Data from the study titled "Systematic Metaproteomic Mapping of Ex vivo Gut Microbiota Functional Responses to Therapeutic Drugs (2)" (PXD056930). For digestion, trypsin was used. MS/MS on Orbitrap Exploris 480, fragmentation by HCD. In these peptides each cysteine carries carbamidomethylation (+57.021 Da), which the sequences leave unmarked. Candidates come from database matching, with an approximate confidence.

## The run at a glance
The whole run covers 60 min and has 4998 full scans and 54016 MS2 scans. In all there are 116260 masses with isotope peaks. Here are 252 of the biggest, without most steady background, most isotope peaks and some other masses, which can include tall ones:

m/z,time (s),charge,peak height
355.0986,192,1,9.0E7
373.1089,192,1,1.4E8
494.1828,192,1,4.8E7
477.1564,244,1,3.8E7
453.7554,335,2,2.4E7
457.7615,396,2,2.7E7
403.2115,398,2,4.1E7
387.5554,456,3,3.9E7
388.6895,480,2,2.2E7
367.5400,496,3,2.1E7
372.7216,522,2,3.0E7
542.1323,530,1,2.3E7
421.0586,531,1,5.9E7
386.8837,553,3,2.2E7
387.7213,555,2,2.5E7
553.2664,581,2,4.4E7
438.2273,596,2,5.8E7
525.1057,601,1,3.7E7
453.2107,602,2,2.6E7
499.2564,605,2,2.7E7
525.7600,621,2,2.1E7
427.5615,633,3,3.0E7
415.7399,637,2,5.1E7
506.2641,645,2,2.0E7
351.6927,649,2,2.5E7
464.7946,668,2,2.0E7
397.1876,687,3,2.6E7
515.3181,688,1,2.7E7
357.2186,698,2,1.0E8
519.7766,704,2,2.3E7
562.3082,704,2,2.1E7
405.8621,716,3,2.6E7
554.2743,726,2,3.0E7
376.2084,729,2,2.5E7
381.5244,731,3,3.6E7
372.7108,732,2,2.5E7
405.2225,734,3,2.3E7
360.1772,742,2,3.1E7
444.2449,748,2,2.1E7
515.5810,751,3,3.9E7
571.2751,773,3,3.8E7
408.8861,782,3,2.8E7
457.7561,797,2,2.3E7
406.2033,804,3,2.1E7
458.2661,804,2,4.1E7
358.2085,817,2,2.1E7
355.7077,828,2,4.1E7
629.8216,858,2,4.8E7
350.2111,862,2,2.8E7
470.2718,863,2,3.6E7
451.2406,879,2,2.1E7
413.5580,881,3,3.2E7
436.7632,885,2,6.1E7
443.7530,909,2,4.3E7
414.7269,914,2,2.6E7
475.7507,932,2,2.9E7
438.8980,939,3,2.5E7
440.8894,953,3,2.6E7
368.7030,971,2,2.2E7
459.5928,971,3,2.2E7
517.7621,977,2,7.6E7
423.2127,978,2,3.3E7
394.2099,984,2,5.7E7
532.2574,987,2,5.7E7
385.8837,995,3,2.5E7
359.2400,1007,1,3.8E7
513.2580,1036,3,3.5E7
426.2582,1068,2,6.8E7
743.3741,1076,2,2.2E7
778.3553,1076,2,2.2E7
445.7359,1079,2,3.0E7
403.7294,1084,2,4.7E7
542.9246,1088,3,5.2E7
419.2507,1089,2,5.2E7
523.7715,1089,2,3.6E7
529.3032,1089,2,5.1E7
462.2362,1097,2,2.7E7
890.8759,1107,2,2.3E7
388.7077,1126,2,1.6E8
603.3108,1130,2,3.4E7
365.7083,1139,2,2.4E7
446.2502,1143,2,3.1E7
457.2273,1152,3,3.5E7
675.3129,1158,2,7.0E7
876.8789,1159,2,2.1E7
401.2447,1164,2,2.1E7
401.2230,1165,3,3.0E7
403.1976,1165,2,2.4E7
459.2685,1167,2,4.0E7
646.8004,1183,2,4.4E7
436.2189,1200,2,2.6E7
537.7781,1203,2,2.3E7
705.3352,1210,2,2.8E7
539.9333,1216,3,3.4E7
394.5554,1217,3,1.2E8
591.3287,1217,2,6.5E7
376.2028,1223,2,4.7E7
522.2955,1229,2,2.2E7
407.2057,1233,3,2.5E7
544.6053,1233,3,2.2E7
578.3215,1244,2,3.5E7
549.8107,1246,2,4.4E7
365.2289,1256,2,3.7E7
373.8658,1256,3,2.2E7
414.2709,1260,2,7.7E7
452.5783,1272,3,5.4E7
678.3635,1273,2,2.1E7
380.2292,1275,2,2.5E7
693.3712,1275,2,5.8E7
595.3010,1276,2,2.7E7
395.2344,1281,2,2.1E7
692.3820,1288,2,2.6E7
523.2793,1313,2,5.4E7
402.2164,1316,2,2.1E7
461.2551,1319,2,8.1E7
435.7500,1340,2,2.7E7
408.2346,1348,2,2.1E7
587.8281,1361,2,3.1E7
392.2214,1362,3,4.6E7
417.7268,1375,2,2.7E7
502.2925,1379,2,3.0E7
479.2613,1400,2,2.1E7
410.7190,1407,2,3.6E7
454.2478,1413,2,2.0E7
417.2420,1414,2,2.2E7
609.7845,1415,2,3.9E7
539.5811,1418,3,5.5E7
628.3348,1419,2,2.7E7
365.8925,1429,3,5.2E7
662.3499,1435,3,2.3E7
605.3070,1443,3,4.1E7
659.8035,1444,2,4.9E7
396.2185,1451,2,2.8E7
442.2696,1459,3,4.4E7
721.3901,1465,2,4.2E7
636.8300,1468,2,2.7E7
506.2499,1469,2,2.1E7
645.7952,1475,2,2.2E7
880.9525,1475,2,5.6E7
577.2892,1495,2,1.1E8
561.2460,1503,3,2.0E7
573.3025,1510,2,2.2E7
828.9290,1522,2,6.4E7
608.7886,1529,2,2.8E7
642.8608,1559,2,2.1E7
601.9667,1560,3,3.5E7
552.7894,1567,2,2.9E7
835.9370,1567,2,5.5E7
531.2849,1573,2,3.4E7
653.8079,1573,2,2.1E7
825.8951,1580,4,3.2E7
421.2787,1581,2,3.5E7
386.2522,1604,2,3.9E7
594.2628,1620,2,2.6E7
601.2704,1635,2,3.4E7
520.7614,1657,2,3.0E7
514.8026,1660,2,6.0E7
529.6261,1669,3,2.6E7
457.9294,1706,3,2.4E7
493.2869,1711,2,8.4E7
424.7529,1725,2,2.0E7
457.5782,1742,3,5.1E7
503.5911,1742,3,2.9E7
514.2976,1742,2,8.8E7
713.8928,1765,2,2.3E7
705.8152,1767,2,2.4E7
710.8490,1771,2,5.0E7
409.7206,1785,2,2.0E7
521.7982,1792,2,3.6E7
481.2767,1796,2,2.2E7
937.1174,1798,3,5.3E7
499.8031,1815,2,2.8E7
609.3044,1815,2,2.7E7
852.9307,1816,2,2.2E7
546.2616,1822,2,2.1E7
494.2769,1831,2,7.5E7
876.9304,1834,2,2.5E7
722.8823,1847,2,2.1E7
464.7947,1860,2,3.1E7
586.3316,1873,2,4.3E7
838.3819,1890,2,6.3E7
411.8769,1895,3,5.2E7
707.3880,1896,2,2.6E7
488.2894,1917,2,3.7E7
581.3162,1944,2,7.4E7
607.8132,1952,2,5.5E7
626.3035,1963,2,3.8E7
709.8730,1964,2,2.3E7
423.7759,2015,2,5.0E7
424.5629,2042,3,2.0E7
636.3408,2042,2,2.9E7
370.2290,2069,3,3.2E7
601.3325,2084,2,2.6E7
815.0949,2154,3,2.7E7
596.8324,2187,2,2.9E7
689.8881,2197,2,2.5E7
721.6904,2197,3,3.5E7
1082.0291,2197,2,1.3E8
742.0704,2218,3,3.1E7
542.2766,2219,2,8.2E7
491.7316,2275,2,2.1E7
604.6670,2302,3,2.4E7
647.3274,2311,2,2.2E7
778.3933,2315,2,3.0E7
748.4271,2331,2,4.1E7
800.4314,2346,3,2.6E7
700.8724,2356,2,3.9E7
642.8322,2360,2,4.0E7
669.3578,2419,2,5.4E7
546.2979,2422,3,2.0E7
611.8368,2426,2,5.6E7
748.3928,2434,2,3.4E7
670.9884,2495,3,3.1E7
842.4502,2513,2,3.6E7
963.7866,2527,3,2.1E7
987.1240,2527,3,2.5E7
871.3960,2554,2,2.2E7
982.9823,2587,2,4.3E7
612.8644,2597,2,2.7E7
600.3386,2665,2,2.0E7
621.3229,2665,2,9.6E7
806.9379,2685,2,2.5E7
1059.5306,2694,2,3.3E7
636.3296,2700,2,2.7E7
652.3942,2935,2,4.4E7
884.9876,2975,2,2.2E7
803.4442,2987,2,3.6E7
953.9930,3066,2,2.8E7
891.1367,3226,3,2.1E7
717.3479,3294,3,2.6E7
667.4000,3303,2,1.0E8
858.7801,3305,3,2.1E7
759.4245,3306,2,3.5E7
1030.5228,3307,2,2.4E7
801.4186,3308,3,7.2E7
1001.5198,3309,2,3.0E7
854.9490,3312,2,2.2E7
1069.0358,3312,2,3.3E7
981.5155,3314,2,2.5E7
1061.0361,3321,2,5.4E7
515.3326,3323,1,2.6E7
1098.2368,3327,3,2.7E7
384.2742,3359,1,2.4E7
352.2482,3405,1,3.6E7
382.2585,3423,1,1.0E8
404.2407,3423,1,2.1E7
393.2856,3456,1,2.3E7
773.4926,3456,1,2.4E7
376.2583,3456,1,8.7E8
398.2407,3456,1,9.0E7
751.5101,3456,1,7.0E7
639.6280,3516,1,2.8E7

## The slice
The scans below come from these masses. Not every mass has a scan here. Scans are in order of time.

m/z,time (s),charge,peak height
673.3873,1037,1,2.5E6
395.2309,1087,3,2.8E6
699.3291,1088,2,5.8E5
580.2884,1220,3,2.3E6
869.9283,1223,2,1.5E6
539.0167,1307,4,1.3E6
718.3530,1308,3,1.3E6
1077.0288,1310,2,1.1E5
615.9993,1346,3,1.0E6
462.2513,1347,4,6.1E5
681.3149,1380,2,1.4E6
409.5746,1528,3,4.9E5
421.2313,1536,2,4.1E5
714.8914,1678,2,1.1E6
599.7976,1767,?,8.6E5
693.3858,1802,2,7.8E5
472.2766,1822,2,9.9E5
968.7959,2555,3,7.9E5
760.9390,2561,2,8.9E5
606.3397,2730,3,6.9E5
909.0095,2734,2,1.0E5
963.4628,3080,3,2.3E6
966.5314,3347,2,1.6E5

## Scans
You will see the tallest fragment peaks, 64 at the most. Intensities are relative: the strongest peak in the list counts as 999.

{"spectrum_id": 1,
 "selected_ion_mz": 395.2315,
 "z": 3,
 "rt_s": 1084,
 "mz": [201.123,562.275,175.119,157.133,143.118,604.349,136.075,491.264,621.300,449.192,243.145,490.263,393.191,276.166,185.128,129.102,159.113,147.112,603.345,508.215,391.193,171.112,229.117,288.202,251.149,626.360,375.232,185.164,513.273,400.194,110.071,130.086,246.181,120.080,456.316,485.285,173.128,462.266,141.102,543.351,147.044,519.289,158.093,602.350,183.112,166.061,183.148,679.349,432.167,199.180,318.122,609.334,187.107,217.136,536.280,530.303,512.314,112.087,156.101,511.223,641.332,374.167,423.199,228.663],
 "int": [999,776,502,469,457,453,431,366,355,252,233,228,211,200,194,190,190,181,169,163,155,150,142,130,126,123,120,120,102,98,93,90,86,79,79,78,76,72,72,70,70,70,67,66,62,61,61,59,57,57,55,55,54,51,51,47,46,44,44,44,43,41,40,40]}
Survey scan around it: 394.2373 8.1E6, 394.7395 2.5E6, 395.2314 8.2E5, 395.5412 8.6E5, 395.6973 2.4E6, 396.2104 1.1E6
Explained peaks: 147.112 [y1 +K], 246.181 [y2 +V], 456.316 [y4 +PI], 228.663 [y4 2+], 543.351 [y5 +S], 400.194 [b4], 513.273 [b5 +L], 641.332 [b6 +Q], 519.289 [b10 2+], 129.102 [y1-H2O], 130.086 [y1-NH3], 485.285 [a5], 112.087 [imm R-NH3]
Leading candidate: GREGLQSPIVK
Estimated probability: 90%

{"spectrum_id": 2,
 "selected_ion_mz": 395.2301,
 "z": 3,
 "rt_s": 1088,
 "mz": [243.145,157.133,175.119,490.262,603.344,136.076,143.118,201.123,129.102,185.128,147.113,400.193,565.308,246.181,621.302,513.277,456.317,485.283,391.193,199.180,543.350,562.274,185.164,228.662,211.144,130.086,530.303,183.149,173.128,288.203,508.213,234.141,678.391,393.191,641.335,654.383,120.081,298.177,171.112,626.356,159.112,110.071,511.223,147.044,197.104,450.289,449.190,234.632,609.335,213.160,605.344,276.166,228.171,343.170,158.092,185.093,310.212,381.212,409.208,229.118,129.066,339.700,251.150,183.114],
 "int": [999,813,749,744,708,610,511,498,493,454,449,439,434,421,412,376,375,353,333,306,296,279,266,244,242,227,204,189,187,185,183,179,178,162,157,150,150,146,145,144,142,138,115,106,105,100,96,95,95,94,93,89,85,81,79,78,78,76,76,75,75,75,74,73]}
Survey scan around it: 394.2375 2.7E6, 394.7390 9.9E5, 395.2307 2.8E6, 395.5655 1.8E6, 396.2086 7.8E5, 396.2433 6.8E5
The same precursor as scan 1 and at about the same time. Shared peaks include that scan's b4, b5, b6, y1, y2, y4, y4 2+ and y5.
Explained peaks: 147.113 [y1 +K], 246.181 [y2 +V], 456.317 [y4 +PI], 228.662 [y4 2+], 543.350 [y5 +S], 343.170 [b3 +GRE], 400.193 [b4 +G], 513.277 [b5 +L], 641.335 [b6 +Q], 129.102 [y1-H2O], 130.086 [y1-NH3], 228.171 [y2-H2O], 654.383 [y6-NH3], 197.104 [b2-NH3], 485.283 [a5], 298.177 [int SPI], 310.212 [int PIV]
Leading candidate: GREGLQSPIVK
Estimated probability: 99%

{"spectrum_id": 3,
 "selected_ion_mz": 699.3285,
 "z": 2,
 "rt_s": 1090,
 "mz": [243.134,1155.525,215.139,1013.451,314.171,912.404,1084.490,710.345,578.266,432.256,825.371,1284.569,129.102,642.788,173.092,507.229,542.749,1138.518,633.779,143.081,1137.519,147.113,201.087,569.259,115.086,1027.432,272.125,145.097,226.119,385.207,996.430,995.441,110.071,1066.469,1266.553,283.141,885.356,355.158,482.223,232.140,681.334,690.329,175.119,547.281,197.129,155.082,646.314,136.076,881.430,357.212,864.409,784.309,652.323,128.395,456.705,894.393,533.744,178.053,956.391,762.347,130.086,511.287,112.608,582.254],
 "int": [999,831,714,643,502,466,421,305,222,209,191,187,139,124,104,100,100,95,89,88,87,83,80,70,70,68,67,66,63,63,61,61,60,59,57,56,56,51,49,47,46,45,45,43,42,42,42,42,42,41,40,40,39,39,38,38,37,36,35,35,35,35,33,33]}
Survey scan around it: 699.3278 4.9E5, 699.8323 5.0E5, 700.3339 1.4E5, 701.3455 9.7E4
Explained peaks: 147.113 [y1 +K], 432.256 [y3 +RE], 547.281 [y4 +D], 710.345 [y5 +Y], 825.371 [y6 +D], 912.404 [y7 +S], 456.705 [y7 2+], 1013.451 [y8 +T], 507.229 [y8 2+], 1084.490 [y9 +A], 542.749 [y9 2+], 1155.525 [y10 +A], 578.266 [y10 2+], 1284.569 [y11 +E], 642.788 [y11 2+], 243.134 [b2 +IE], 314.171 [b3 +A], 385.207 [b4 +A], 129.102 [y1-H2O], 130.086 [y1-NH3], 894.393 [y7-H2O], 995.441 [y8-H2O], 996.430 [y8-NH3], 1066.469 [y9-H2O], 533.744 [y9-H2O 2+], 1137.519 [y10-H2O], 569.259 [y10-H2O 2+], 1266.553 [y11-H2O], 633.779 [y11-H2O 2+], 215.139 [a2], 357.212 [a4], 690.329 [p-H2O 2+], 115.086 [int AA-CO], 143.081 [int AA], 145.097 [int AT-CO], 155.082 [int AT-H2O], 173.092 [int AT], 201.087 [int EA], 272.125 [int EAA], 136.076 [imm Y], 1138.518 [y10-H2O isotope]
Leading candidate: IEAATSDYDREK
Estimated probability: 99%

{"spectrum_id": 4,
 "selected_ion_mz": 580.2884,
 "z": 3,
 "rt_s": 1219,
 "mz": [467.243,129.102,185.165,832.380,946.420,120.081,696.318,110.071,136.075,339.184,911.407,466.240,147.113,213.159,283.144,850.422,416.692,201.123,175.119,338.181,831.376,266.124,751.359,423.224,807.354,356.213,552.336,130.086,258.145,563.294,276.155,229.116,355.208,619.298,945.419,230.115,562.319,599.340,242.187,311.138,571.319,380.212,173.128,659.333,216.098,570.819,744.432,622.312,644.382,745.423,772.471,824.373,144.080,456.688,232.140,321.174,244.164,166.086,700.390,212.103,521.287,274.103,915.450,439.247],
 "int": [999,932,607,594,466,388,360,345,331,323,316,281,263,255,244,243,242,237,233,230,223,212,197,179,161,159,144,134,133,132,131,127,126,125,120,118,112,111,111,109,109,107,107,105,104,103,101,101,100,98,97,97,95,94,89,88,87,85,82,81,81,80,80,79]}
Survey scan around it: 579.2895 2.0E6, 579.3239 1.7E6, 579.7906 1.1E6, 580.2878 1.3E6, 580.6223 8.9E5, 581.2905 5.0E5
Explained peaks: 147.113 [y1 +K], 276.155 [y2 +E], 423.224 [y3 +F], 696.318 [y6 +DGT], 824.373 [y7 +Q], 911.407 [y8 +S], 242.187 [b2 +LK], 599.340 [b5 +DLE], 700.390 [b6 +T], 129.102 [y1-H2O], 130.086 [y1-NH3], 258.145 [y2-H2O], 807.354 [y7-NH3], 120.081 [imm F]
Leading candidate: LKDLETQSQDGTFEK
Estimated probability: 99%

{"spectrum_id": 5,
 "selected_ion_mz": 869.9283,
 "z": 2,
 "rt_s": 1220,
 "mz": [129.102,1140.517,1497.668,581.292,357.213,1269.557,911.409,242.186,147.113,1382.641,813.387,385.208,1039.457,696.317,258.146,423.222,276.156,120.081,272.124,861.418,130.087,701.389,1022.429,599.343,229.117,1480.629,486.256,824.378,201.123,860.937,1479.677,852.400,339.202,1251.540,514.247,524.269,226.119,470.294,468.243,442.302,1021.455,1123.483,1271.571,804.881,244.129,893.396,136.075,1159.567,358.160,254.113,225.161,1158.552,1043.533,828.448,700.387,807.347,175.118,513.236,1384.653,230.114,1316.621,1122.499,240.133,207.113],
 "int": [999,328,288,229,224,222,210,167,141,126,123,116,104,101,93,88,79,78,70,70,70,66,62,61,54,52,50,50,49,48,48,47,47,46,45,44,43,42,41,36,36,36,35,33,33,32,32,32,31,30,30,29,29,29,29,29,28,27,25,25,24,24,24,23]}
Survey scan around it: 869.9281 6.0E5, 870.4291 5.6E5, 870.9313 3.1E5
The same neutral mass as scan 4, in a different charge state and at about the same time. Recurring here: scan 4's b5, b6, y1, y2, y3, y6, y7 and y8.
Explained peaks: 147.113 [y1 +K], 276.156 [y2 +E], 423.222 [y3 +F], 524.269 [y4 +T], 581.292 [y5 +G], 696.317 [y6 +D], 824.378 [y7 +Q], 911.409 [y8 +S], 1039.457 [y9 +Q], 1140.517 [y10 +T], 1269.557 [y11 +E], 1382.641 [y12 +L], 1497.668 [y13 +D], 813.387 [y14 2+ +K], 242.186 [b2 +LK], 357.213 [b3 +D], 470.294 [b4 +L], 599.343 [b5 +E], 700.387 [b6 +T], 828.448 [b7 +Q], 1043.533 [b9 +SQ], 1158.552 [b10 +D], 1316.621 [b12 +GT], 129.102 [y1-H2O], 130.087 [y1-NH3], 258.146 [y2-H2O], 807.347 [y7-NH3], 893.396 [y8-H2O], 1021.455 [y9-H2O], 1022.429 [y9-NH3], 1122.499 [y10-H2O], 1123.483 [y10-NH3], 1251.540 [y11-H2O], 1480.629 [y13-NH3], 804.881 [y14-NH3 2+], 225.161 [b2-NH3], 339.202 [b3-H2O], 442.302 [a4], 861.418 [p-NH3 2+], 201.123 [int DL-CO], 229.117 [int DL], 230.114 [int TQ], 244.129 [int KD], 358.160 [int DLE], 486.256 [int KDLE], 120.081 [imm F]
Leading candidate: LKDLETQSQDGTFEK
Estimated probability: 99%

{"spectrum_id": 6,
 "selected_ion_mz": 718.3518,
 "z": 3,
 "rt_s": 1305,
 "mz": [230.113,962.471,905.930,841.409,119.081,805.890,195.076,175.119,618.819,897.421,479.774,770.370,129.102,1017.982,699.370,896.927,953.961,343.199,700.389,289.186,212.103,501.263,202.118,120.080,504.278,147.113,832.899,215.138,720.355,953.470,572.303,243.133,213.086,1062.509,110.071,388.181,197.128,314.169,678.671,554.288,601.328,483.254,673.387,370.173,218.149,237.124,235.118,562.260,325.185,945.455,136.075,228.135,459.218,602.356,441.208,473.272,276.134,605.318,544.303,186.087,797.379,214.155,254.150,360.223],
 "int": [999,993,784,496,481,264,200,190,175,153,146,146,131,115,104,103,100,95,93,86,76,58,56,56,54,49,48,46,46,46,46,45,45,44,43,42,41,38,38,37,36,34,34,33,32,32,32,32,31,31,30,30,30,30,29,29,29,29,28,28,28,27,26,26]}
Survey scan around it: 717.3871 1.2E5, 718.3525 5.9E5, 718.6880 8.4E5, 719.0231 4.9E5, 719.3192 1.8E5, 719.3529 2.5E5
Explained peaks: 175.119 [y1 +R], 479.774 [y7 2+], 618.819 [y9 2+ +YD], 770.370 [y12 2+ +TSD], 805.890 [y13 2+ +A], 841.409 [y14 2+ +A], 905.930 [y15 2+ +E], 962.471 [y16 2+ +I], 230.113 [b2 +TQ], 343.199 [b3 +I], 797.379 [y13-NH3 2+], 832.899 [y14-NH3 2+], 896.927 [y15-H2O 2+], 897.421 [y15-NH3 2+], 953.470 [y16-H2O 2+], 953.961 [y16-NH3 2+], 1017.982 [y17-NH3 2+], 212.103 [b2-H2O], 213.086 [b2-NH3], 325.185 [b3-H2O], 202.118 [a2], 215.138 [int IE-CO], 243.133 [int IE], 314.169 [int IEA], 136.075 [imm Y]
Leading candidate: TQIEAATSDYDREKLQER
Estimated probability: 99%

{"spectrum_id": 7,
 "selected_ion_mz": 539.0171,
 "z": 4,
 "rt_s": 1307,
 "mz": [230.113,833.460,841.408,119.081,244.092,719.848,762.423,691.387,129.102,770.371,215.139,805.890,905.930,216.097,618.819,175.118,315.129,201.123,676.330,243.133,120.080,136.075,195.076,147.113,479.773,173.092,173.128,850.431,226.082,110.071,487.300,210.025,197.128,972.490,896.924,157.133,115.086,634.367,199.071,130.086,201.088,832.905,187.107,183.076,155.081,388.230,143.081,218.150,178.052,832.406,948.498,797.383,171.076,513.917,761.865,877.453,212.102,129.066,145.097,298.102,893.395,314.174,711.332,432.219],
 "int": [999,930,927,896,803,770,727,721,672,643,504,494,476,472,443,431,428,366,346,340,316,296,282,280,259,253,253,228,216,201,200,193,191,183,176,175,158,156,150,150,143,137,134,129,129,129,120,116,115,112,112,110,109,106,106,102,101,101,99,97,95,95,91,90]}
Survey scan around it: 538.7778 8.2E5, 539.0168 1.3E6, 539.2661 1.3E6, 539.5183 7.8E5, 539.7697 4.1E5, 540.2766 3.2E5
The same neutral mass as scan 6, at another charge and at about the same time. The peaks in common include that scan's b2, y1, y7 2+, y9 2+, y12 2+, y13 2+, y14 2+ and y15 2+.
Explained peaks: 175.118 [y1 +R], 432.219 [y3 +QE], 479.773 [y7 2+], 618.819 [y9 2+ +YD], 676.330 [y10 2+ +D], 719.848 [y11 2+ +S], 770.371 [y12 2+ +T], 513.917 [y12 3+], 805.890 [y13 2+ +A], 841.408 [y14 2+ +A], 905.930 [y15 2+ +E], 230.113 [b2 +TQ], 711.332 [y11-NH3 2+], 761.865 [y12-NH3 2+], 797.383 [y13-NH3 2+], 832.406 [y14-H2O 2+], 896.924 [y15-H2O 2+], 212.102 [b2-H2O], 136.075 [imm Y], 832.905 [y14-H2O 2+ isotope]
Leading candidate: TQIEAATSDYDREKLQER
Estimated probability: 99%

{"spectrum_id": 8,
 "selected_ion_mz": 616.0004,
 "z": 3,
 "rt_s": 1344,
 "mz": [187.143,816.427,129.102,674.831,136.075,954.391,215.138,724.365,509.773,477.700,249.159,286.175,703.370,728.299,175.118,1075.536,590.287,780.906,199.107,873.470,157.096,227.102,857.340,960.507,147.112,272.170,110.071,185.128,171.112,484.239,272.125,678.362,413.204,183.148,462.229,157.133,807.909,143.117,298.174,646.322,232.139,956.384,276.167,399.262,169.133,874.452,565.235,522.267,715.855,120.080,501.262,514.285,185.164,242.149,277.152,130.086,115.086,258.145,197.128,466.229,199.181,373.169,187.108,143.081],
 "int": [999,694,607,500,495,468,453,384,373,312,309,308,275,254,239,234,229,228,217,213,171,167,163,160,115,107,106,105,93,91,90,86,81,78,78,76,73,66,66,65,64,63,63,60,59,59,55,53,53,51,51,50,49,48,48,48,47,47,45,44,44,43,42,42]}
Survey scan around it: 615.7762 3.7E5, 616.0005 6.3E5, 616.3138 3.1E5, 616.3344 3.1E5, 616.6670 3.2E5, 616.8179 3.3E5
Explained peaks: 175.118 [y1 +R], 522.267 [y4 +PSY], 678.362 [y5 +R], 509.773 [y8 2+ +KPD], 646.322 [y11 2+ +ASD], 674.831 [y12 2+ +G], 724.365 [y13 2+ +V], 780.906 [y14 2+ +L], 816.427 [y15 2+ +A], 215.138 [b2 +TI], 286.175 [b3 +A], 399.262 [b4 +L], 501.262 [y8-NH3 2+], 715.855 [y13-NH3 2+], 807.909 [y15-NH3 2+], 197.128 [b2-H2O], 187.143 [a2], 129.102 [int VG-CO], 157.096 [int VG], 157.133 [int IA-CO], 185.128 [int IA], 136.075 [imm Y]
Leading candidate: TIALVGASDKPDRPSYR
Estimated probability: 99%
Probable second peptide in the scan: YLPEYCETR/2 at m/z 615.78, with 276.167 [y2], 277.152 [b2], 565.235 [y4], 728.299 [y5], 857.340 [y6], 954.391 [y7]

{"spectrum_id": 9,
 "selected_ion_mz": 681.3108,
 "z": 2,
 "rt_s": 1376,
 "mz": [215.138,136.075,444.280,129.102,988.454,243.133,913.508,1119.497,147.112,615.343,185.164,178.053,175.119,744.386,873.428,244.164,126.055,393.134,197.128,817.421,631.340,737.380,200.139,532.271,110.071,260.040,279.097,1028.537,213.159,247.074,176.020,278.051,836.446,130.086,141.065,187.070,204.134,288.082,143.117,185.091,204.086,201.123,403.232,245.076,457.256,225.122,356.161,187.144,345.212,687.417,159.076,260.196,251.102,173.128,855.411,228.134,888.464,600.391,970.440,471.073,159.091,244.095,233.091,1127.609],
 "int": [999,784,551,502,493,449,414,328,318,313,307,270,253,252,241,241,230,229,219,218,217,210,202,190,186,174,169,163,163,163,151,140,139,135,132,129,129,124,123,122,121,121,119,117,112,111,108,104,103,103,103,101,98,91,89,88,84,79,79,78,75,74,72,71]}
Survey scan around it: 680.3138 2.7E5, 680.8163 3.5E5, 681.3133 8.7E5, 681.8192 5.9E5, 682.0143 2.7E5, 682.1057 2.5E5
Explained peaks: 147.112 [y1 +K], 260.196 [y2 +L], 444.280 [y4 +PS], 615.343 [y6 +GN], 744.386 [y7 +E], 873.428 [y8 +E], 988.454 [y9 +D], 1119.497 [y10 +M], 243.133 [b2 +EL], 129.102 [y1-H2O], 130.086 [y1-NH3], 855.411 [y8-H2O], 970.440 [y9-H2O], 225.122 [b2-H2O], 356.161 [b3-H2O], 215.138 [a2]
Leading candidate: ELMDEEGNPSLK
Estimated probability: 90%

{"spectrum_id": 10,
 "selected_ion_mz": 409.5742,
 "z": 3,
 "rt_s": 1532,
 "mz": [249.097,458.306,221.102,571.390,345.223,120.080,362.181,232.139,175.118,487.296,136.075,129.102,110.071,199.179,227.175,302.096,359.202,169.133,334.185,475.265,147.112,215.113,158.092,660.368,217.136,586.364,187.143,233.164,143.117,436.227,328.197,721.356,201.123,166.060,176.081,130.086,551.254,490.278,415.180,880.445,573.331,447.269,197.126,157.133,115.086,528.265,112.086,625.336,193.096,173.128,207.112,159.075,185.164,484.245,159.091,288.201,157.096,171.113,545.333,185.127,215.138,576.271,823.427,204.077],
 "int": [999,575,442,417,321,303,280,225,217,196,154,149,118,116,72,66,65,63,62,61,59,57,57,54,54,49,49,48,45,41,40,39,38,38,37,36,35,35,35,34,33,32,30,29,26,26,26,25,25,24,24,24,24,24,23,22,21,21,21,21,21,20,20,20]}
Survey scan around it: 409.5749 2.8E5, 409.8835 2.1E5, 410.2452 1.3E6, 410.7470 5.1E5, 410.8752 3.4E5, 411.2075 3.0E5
Explained peaks: 147.112 [y1 +K], 487.296 [y4 +PSR], 586.364 [y5 +V], 334.185 [y9 3+], 227.175 [b2 +LL], 528.265 [b5 +ADD], 129.102 [y1-H2O], 130.086 [y1-NH3], 199.179 [a2], 112.086 [imm R-NH3]
Leading candidate: LLADDIVPSRK
Estimated probability: 45%
Alternatives: LLADDLVPSRK [45%]
These differ only by I and L, which have the same mass.

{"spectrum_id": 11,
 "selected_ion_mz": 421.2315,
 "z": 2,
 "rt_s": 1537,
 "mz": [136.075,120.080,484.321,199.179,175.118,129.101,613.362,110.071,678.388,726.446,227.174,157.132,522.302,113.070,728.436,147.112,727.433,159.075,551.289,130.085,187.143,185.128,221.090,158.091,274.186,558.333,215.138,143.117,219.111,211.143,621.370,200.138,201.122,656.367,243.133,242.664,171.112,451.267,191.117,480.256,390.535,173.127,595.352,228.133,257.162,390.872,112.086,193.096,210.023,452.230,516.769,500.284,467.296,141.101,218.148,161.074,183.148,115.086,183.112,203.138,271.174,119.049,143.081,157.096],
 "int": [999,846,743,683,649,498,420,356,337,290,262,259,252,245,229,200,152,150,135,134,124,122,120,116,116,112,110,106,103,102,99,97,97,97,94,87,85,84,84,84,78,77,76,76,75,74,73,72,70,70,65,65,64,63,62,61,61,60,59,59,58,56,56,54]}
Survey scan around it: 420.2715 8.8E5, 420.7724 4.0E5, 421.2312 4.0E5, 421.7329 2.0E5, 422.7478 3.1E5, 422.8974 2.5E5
Explained peaks: 175.118 [y1 +R], 451.267 [y3 +YL], 522.302 [y4 +A], 621.370 [y5 +V], 678.388 [y6 +G], 221.090 [b2 +YG], 158.091 [y1-NH3], 271.174 [y2-NH3], 193.096 [a2], 228.133 [int GVA], 112.086 [imm R-NH3], 136.075 [imm Y]
Leading candidate: YGVAYLR
Estimated probability: 85%
Alternatives: anything else [15%]

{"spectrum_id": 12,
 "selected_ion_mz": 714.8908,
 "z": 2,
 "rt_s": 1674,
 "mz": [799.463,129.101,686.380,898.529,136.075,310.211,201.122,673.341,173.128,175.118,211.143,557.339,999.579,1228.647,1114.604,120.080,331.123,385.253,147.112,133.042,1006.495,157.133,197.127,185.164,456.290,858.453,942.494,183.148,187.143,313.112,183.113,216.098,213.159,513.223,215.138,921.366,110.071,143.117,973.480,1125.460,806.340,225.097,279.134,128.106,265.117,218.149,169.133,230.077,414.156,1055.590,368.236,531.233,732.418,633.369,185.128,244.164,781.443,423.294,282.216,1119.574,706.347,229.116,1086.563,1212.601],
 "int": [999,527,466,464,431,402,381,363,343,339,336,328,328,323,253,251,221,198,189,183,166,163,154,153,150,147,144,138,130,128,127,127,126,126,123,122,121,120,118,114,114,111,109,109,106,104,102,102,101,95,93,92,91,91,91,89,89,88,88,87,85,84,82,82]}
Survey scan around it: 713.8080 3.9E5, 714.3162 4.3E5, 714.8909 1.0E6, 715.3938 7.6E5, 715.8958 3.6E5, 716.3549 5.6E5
Explained peaks: 175.118 [y1 +R], 385.253 [y3 +PI], 456.290 [y4 +A], 557.339 [y5 +T], 686.380 [y6 +E], 799.463 [y7 +L], 898.529 [y8 +V], 999.579 [y9 +T], 1114.604 [y10 +D], 1228.647 [y11 +N], 201.122 [b2 +VT], 531.233 [b5 +NDT], 973.480 [b9], 183.113 [b2-H2O], 513.223 [b5-H2O], 173.128 [a2], 183.148 [int PI-CO], 185.164 [int VL-CO], 211.143 [int PI], 213.159 [int VL], 216.098 [int TN], 230.077 [int ND], 313.112 [int TND-H2O], 331.123 [int TND]
Leading candidate: VTNDTVLETAPIR
Estimated probability: 99%

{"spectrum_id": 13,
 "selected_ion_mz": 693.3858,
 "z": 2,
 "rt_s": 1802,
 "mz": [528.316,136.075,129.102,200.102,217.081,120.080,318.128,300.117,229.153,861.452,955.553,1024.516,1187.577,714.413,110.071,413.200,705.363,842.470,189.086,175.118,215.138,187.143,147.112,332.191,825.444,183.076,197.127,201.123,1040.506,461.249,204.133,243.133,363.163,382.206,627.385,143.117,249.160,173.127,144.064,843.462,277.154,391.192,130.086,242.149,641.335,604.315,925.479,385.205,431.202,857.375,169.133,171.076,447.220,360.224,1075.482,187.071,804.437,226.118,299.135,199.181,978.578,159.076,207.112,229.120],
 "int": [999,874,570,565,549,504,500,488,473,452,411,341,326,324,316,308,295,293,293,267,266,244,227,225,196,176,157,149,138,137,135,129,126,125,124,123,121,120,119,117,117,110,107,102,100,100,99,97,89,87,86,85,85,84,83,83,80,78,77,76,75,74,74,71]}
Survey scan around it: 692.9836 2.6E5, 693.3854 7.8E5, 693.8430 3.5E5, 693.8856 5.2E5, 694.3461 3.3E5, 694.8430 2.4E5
Explained peaks: 147.112 [y1 +K], 332.191 [y3 +GQ], 528.316 [y5 +PV], 627.385 [y6 +V], 714.413 [y7 +S], 842.470 [y8 +Q], 955.553 [y9 +L], 217.081 [b2 +SE], 318.128 [b3 +T], 129.102 [y1-H2O], 130.086 [y1-NH3], 825.444 [y8-NH3], 300.117 [b3-H2O], 413.200 [b4-H2O], 189.086 [a2], 382.206 [int PVGQ]
Leading candidate: SETILQSVPVGQK
Estimated probability: 99%

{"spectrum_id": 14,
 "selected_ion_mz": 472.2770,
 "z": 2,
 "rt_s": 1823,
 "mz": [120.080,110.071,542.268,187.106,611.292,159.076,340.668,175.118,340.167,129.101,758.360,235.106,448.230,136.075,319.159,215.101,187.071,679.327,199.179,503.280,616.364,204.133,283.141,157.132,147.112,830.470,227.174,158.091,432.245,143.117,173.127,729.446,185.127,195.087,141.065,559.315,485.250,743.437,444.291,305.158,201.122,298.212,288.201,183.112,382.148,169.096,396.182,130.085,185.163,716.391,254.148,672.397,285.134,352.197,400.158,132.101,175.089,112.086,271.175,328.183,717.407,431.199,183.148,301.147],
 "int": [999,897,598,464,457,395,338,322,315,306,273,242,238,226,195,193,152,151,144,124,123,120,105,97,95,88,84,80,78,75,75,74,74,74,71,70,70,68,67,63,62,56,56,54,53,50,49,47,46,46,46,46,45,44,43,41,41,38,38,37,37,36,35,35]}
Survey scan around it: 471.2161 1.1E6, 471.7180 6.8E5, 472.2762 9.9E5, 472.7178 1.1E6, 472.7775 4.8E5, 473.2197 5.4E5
Explained peaks: 147.112 [y1 +K], 204.133 [y2 +G], 319.159 [y3 +N(deam)], 432.245 [y4 +L], 503.280 [y5 +A], 616.364 [y6 +L], 729.446 [y7 +I], 215.101 [b2 +DV], 328.183 [b3 +I], 129.101 [y1-H2O], 130.085 [y1-NH3], 301.147 [y3-H2O], 187.106 [a2]
Leading candidate: DVILALN(deam)GK
Estimated probability: 98%

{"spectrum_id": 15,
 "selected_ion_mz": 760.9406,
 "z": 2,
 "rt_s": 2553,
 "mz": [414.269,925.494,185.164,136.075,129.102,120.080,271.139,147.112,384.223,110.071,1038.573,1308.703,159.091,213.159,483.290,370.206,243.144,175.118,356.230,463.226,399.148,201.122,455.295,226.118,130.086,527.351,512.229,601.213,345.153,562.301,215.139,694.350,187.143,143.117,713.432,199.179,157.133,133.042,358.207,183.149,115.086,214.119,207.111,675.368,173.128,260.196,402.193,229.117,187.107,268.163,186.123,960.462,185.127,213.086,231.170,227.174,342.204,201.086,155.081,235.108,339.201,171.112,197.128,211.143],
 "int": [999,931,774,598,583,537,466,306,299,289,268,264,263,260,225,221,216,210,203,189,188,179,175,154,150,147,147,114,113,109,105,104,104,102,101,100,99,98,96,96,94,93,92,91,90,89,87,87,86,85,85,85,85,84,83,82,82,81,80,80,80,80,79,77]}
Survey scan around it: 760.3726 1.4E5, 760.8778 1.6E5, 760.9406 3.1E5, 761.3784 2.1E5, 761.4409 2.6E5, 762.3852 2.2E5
Explained peaks: 147.112 [y1 +K], 260.196 [y2 +L], 414.269 [y4 +PG], 527.351 [y5 +I], 925.494 [y9], 1038.573 [y10 +I], 1308.703 [y14], 213.159 [b2 +VI], 384.223 [b5 +GGG], 483.290 [b6 +V], 129.102 [y1-H2O], 130.086 [y1-NH3], 185.164 [a2], 356.230 [a5], 455.295 [a6], 214.119 [int GGV], 268.163 [int IPG], 271.139 [int GGGV], 399.148 [int PDAD], 512.229 [int PDADI]
Leading candidate: VIGGGVIPDADIPGLK
Estimated probability: 99%

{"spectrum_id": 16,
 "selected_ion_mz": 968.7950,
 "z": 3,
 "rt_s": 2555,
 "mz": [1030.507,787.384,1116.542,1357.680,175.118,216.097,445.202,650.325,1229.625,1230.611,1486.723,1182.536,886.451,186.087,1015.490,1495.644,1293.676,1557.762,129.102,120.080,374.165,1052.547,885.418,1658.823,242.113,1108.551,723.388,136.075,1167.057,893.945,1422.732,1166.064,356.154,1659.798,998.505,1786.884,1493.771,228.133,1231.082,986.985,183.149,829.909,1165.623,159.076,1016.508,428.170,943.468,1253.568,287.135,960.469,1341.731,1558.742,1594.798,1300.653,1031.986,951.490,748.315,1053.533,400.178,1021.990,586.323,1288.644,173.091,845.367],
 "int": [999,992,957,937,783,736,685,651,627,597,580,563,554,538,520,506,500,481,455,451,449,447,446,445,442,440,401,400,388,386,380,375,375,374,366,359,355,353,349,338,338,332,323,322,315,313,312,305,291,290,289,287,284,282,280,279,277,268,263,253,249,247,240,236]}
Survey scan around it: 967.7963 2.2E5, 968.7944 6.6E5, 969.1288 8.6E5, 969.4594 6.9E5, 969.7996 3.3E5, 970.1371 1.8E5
Explained peaks: 175.118 [y1 +R], 650.325 [y5], 787.384 [y6 +H], 886.451 [y7 +V], 1015.490 [y8 +E], 1116.542 [y9 +T], 1229.625 [y10 +L], 1300.653 [y11 +A], 1357.680 [y12 +G], 1486.723 [y13 +E], 1557.762 [y14 +A], 1658.823 [y15 +T], 829.909 [y15 2+], 1786.884 [y16 +Q], 893.945 [y16 2+], 943.468 [y17 2+ +V], 986.985 [y18 2+ +S], 1030.507 [y19 2+ +S], 1108.551 [y21 2+ +GV], 1166.064 [y22 2+ +D], 159.076 [b2 +AS], 374.165 [b4 +TN], 445.202 [b5 +A], 845.367 [b9], 723.388 [y6-CH4SO], 951.490 [y8-CH4SO], 1052.547 [y9-CH4SO], 1165.623 [y10-CH4SO], 1422.732 [y13-CH4SO], 1493.771 [y14-CH4SO], 885.418 [y16-NH3 2+], 998.505 [y19-CH4SO 2+], 1021.990 [y19-NH3 2+], 242.113 [b3-H2O], 356.154 [b4-H2O], 428.170 [b5-NH3], 173.091 [int TA], 186.087 [int NA], 216.097 [int TN], 228.133 [int VQ], 287.135 [int TNA]
Leading candidate: ASTNAEDGVSSVQTAEGALTEVHSM(ox)LQR
Estimated probability: 99%

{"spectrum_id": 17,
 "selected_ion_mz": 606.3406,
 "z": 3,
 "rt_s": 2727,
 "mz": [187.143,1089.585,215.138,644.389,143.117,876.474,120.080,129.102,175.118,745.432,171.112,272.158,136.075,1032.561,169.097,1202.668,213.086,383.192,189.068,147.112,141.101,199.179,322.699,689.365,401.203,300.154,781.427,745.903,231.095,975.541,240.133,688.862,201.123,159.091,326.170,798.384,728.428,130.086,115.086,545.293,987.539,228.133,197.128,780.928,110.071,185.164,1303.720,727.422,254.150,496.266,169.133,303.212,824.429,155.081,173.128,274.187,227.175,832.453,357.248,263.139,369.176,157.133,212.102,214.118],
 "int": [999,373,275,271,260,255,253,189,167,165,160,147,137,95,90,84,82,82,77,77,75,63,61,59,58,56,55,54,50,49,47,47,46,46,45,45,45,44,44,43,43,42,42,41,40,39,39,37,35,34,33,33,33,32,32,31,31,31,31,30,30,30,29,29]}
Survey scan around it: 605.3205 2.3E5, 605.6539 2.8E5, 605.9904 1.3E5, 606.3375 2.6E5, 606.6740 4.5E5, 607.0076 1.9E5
Explained peaks: 175.118 [y1 +R], 303.212 [y2 +K], 644.389 [y5 +PMI], 322.699 [y5 2+], 745.432 [y6 +T], 876.474 [y7 +M], 975.541 [y8 +V], 1032.561 [y9 +G], 1089.585 [y10 +G], 545.293 [y10 2+], 1202.668 [y11 +L], 1303.720 [y12 +T], 215.138 [b2 +TL], 272.158 [b3 +G], 727.422 [y6-H2O], 197.128 [b2-H2O], 254.150 [b3-H2O], 187.143 [a2], 143.117 [int LG-CO], 171.112 [int LG], 213.086 [int ET-H2O], 214.118 [int GGV], 228.133 [int LGG], 231.095 [int ET], 300.154 [int GIE], 401.203 [int GIET]
Leading candidate: TLGIETLGGVMTPMIKR
Estimated probability: 99%

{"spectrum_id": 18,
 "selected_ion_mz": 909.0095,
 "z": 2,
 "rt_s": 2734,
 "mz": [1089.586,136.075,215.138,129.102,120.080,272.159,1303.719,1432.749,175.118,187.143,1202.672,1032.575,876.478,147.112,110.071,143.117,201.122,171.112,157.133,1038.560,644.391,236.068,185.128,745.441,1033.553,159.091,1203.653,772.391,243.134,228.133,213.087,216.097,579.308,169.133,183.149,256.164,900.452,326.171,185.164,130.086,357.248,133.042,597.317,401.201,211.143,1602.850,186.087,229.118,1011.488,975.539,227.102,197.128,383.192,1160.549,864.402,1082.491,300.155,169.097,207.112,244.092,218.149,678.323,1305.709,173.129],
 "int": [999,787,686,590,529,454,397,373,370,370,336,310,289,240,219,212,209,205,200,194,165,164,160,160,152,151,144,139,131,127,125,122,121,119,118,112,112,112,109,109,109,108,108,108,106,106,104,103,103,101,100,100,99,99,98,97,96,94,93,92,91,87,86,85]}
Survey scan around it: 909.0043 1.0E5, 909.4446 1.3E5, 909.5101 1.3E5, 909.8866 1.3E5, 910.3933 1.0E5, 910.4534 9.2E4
The same neutral mass as scan 17, at another charge and at about the same time. Recurring here: that scan's y5, y6, y7, y8, y9, y10, y11 and y12.
Explained peaks: 175.118 [y1 +R], 644.391 [y5], 745.441 [y6 +T], 876.478 [y7 +M], 975.539 [y8 +V], 1032.575 [y9 +G], 1089.586 [y10 +G], 1202.672 [y11 +L], 1303.719 [y12 +T], 1432.749 [y13 +E], 1602.850 [y15 +GI], 215.138 [b2 +TL], 272.159 [b3 +G], 197.128 [b2-H2O], 597.317 [b6-H2O], 187.143 [a2], 143.117 [int LG-CO], 171.112 [int LG], 228.133 [int LGG], 243.134 [int IE], 300.155 [int GIE], 401.201 [int GIET]
Leading candidate: TLGIETLGGVMTPMIKR
Estimated probability: 99%

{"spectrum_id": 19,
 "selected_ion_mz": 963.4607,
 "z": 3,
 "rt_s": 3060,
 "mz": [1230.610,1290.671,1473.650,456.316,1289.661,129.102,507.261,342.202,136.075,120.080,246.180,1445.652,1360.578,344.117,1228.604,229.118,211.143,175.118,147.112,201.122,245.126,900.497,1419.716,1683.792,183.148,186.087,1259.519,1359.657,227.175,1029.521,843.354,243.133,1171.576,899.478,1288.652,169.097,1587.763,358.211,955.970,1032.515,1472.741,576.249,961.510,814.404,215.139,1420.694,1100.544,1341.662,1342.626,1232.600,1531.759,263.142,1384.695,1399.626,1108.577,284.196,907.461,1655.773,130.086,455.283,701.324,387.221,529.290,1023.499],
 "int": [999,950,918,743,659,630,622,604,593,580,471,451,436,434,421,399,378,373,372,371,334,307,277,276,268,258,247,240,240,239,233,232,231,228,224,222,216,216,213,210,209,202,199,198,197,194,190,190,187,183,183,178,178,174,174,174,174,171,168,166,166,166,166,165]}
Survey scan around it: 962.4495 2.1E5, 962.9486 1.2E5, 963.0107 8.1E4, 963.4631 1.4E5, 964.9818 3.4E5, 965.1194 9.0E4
Explained peaks: 175.118 [y1 +R], 1100.544 [y9], 529.290 [y4-H2O]
Leading candidate: ASTNAEDGVSSVQTAEGALTEVHSMLQR
Estimated probability: 60%
Alternatives: anything else [40%]

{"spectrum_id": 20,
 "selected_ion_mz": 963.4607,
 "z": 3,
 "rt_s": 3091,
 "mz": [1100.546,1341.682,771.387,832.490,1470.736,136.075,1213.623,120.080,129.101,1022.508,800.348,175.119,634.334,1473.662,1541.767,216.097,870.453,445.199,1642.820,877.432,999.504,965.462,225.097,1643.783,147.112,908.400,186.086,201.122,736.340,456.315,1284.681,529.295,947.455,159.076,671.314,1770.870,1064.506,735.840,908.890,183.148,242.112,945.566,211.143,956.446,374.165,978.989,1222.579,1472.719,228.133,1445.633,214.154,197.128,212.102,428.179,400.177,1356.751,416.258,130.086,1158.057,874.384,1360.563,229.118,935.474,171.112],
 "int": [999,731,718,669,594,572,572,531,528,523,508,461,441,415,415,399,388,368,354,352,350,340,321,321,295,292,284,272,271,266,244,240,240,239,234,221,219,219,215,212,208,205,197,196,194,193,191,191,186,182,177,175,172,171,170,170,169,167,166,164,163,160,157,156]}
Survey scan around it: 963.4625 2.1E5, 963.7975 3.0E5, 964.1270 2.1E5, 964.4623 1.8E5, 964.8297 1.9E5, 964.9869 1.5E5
Against scan 16, the neutral mass is about 16.00 Da lighter. The peaks in common include scan 16's b2, b4, b5 and y1. Moved by the same mass: that scan's y5 to 634.334, y6 to 771.387, y7 to 870.453, y8 to 999.504, y9 to 1100.546.
Explained peaks: 175.119 [y1 +R], 416.258 [y3 +LQ], 634.334 [y5 +SM], 771.387 [y6 +H], 870.453 [y7 +V], 999.504 [y8 +E], 1100.546 [y9 +T], 1213.623 [y10 +L], 1284.681 [y11 +A], 1341.682 [y12 +G], 1470.736 [y13 +E], 1541.767 [y14 +A], 1642.820 [y15 +T], 1770.870 [y16 +Q], 935.474 [y17 2+ +V], 978.989 [y18 2+ +S], 1022.508 [y19 2+ +S], 1158.057 [y22 2+ +DGV], 1222.579 [y23 2+ +E], 159.076 [b2 +AS], 374.165 [b4 +TN], 445.199 [b5 +A], 877.432 [y16-NH3 2+], 242.112 [b3-H2O], 428.179 [b5-NH3], 186.086 [int NA], 201.122 [int EV-CO], 216.097 [int TN], 225.097 [int HS], 228.133 [int VQ], 229.118 [int EV]
Leading candidate: ASTNAEDGVSSVQTAEGALTEVHSMLQR
Estimated probability: 99%

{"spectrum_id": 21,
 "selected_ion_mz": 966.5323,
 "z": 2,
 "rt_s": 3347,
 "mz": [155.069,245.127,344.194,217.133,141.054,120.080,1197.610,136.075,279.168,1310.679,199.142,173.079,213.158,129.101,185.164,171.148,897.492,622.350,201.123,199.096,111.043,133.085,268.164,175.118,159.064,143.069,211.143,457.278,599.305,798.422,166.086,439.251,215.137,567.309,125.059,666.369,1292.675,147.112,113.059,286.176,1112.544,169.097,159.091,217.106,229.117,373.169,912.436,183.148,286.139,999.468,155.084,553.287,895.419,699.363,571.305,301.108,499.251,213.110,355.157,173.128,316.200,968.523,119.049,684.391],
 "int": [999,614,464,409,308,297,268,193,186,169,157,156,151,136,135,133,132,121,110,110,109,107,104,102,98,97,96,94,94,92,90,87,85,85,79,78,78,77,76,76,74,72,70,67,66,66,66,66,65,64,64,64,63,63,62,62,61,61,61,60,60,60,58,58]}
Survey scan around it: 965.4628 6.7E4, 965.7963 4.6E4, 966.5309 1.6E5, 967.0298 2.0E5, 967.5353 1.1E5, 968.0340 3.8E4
Explained peaks: 166.086 [y1 +F], 279.168 [y2 +L], 622.350 [y5 +PFV], 199.142 [b2 +VV], 286.176 [b3 +S], 571.305 [b6 +IGD], 684.391 [b7 +I], 798.422 [b8 +N], 897.492 [b9 +V], 968.523 [b10 +A], 1197.610 [b12 +ND], 1310.679 [b13 +L], 268.164 [b3-H2O], 553.287 [b6-H2O], 666.369 [b7-H2O], 1292.675 [b13-H2O], 171.148 [a2], 286.139 [int IGD], 344.194 [int PFV], 373.169 [int SIGD], 457.278 [int LPFV], 120.080 [imm F]
Leading candidate: VVSIGDINVANDLPFVLF
Estimated probability: 99%

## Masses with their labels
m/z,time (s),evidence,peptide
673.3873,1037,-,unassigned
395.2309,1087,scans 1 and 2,GREGLQSPIVK
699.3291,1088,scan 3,IEAATSDYDREK
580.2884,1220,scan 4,LKDLETQSQDGTFEK
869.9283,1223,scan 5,LKDLETQSQDGTFEK
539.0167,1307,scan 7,TQIEAATSDYDREKLQER
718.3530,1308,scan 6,TQIEAATSDYDREKLQER
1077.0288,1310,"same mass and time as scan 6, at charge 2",TQIEAATSDYDREKLQER
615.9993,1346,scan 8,TIALVGASDKPDRPSYR
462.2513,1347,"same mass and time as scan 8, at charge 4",TIALVGASDKPDRPSYR
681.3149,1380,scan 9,ELMDEEGNPSLK
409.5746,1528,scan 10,LLADDIVPSRK (I or L uncertain)
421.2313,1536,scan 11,YGVAYLR
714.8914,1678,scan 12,VTNDTVLETAPIR
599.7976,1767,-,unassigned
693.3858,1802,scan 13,SETILQSVPVGQK
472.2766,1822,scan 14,DVILALN(deam)GK
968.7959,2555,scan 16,ASTNAEDGVSSVQTAEGALTEVHSM(ox)LQR
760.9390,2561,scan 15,VIGGGVIPDADIPGLK
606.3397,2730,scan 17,TLGIETLGGVMTPMIKR
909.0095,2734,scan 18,TLGIETLGGVMTPMIKR
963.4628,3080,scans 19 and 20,ASTNAEDGVSSVQTAEGALTEVHSMLQR
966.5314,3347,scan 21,VVSIGDINVANDLPFVLF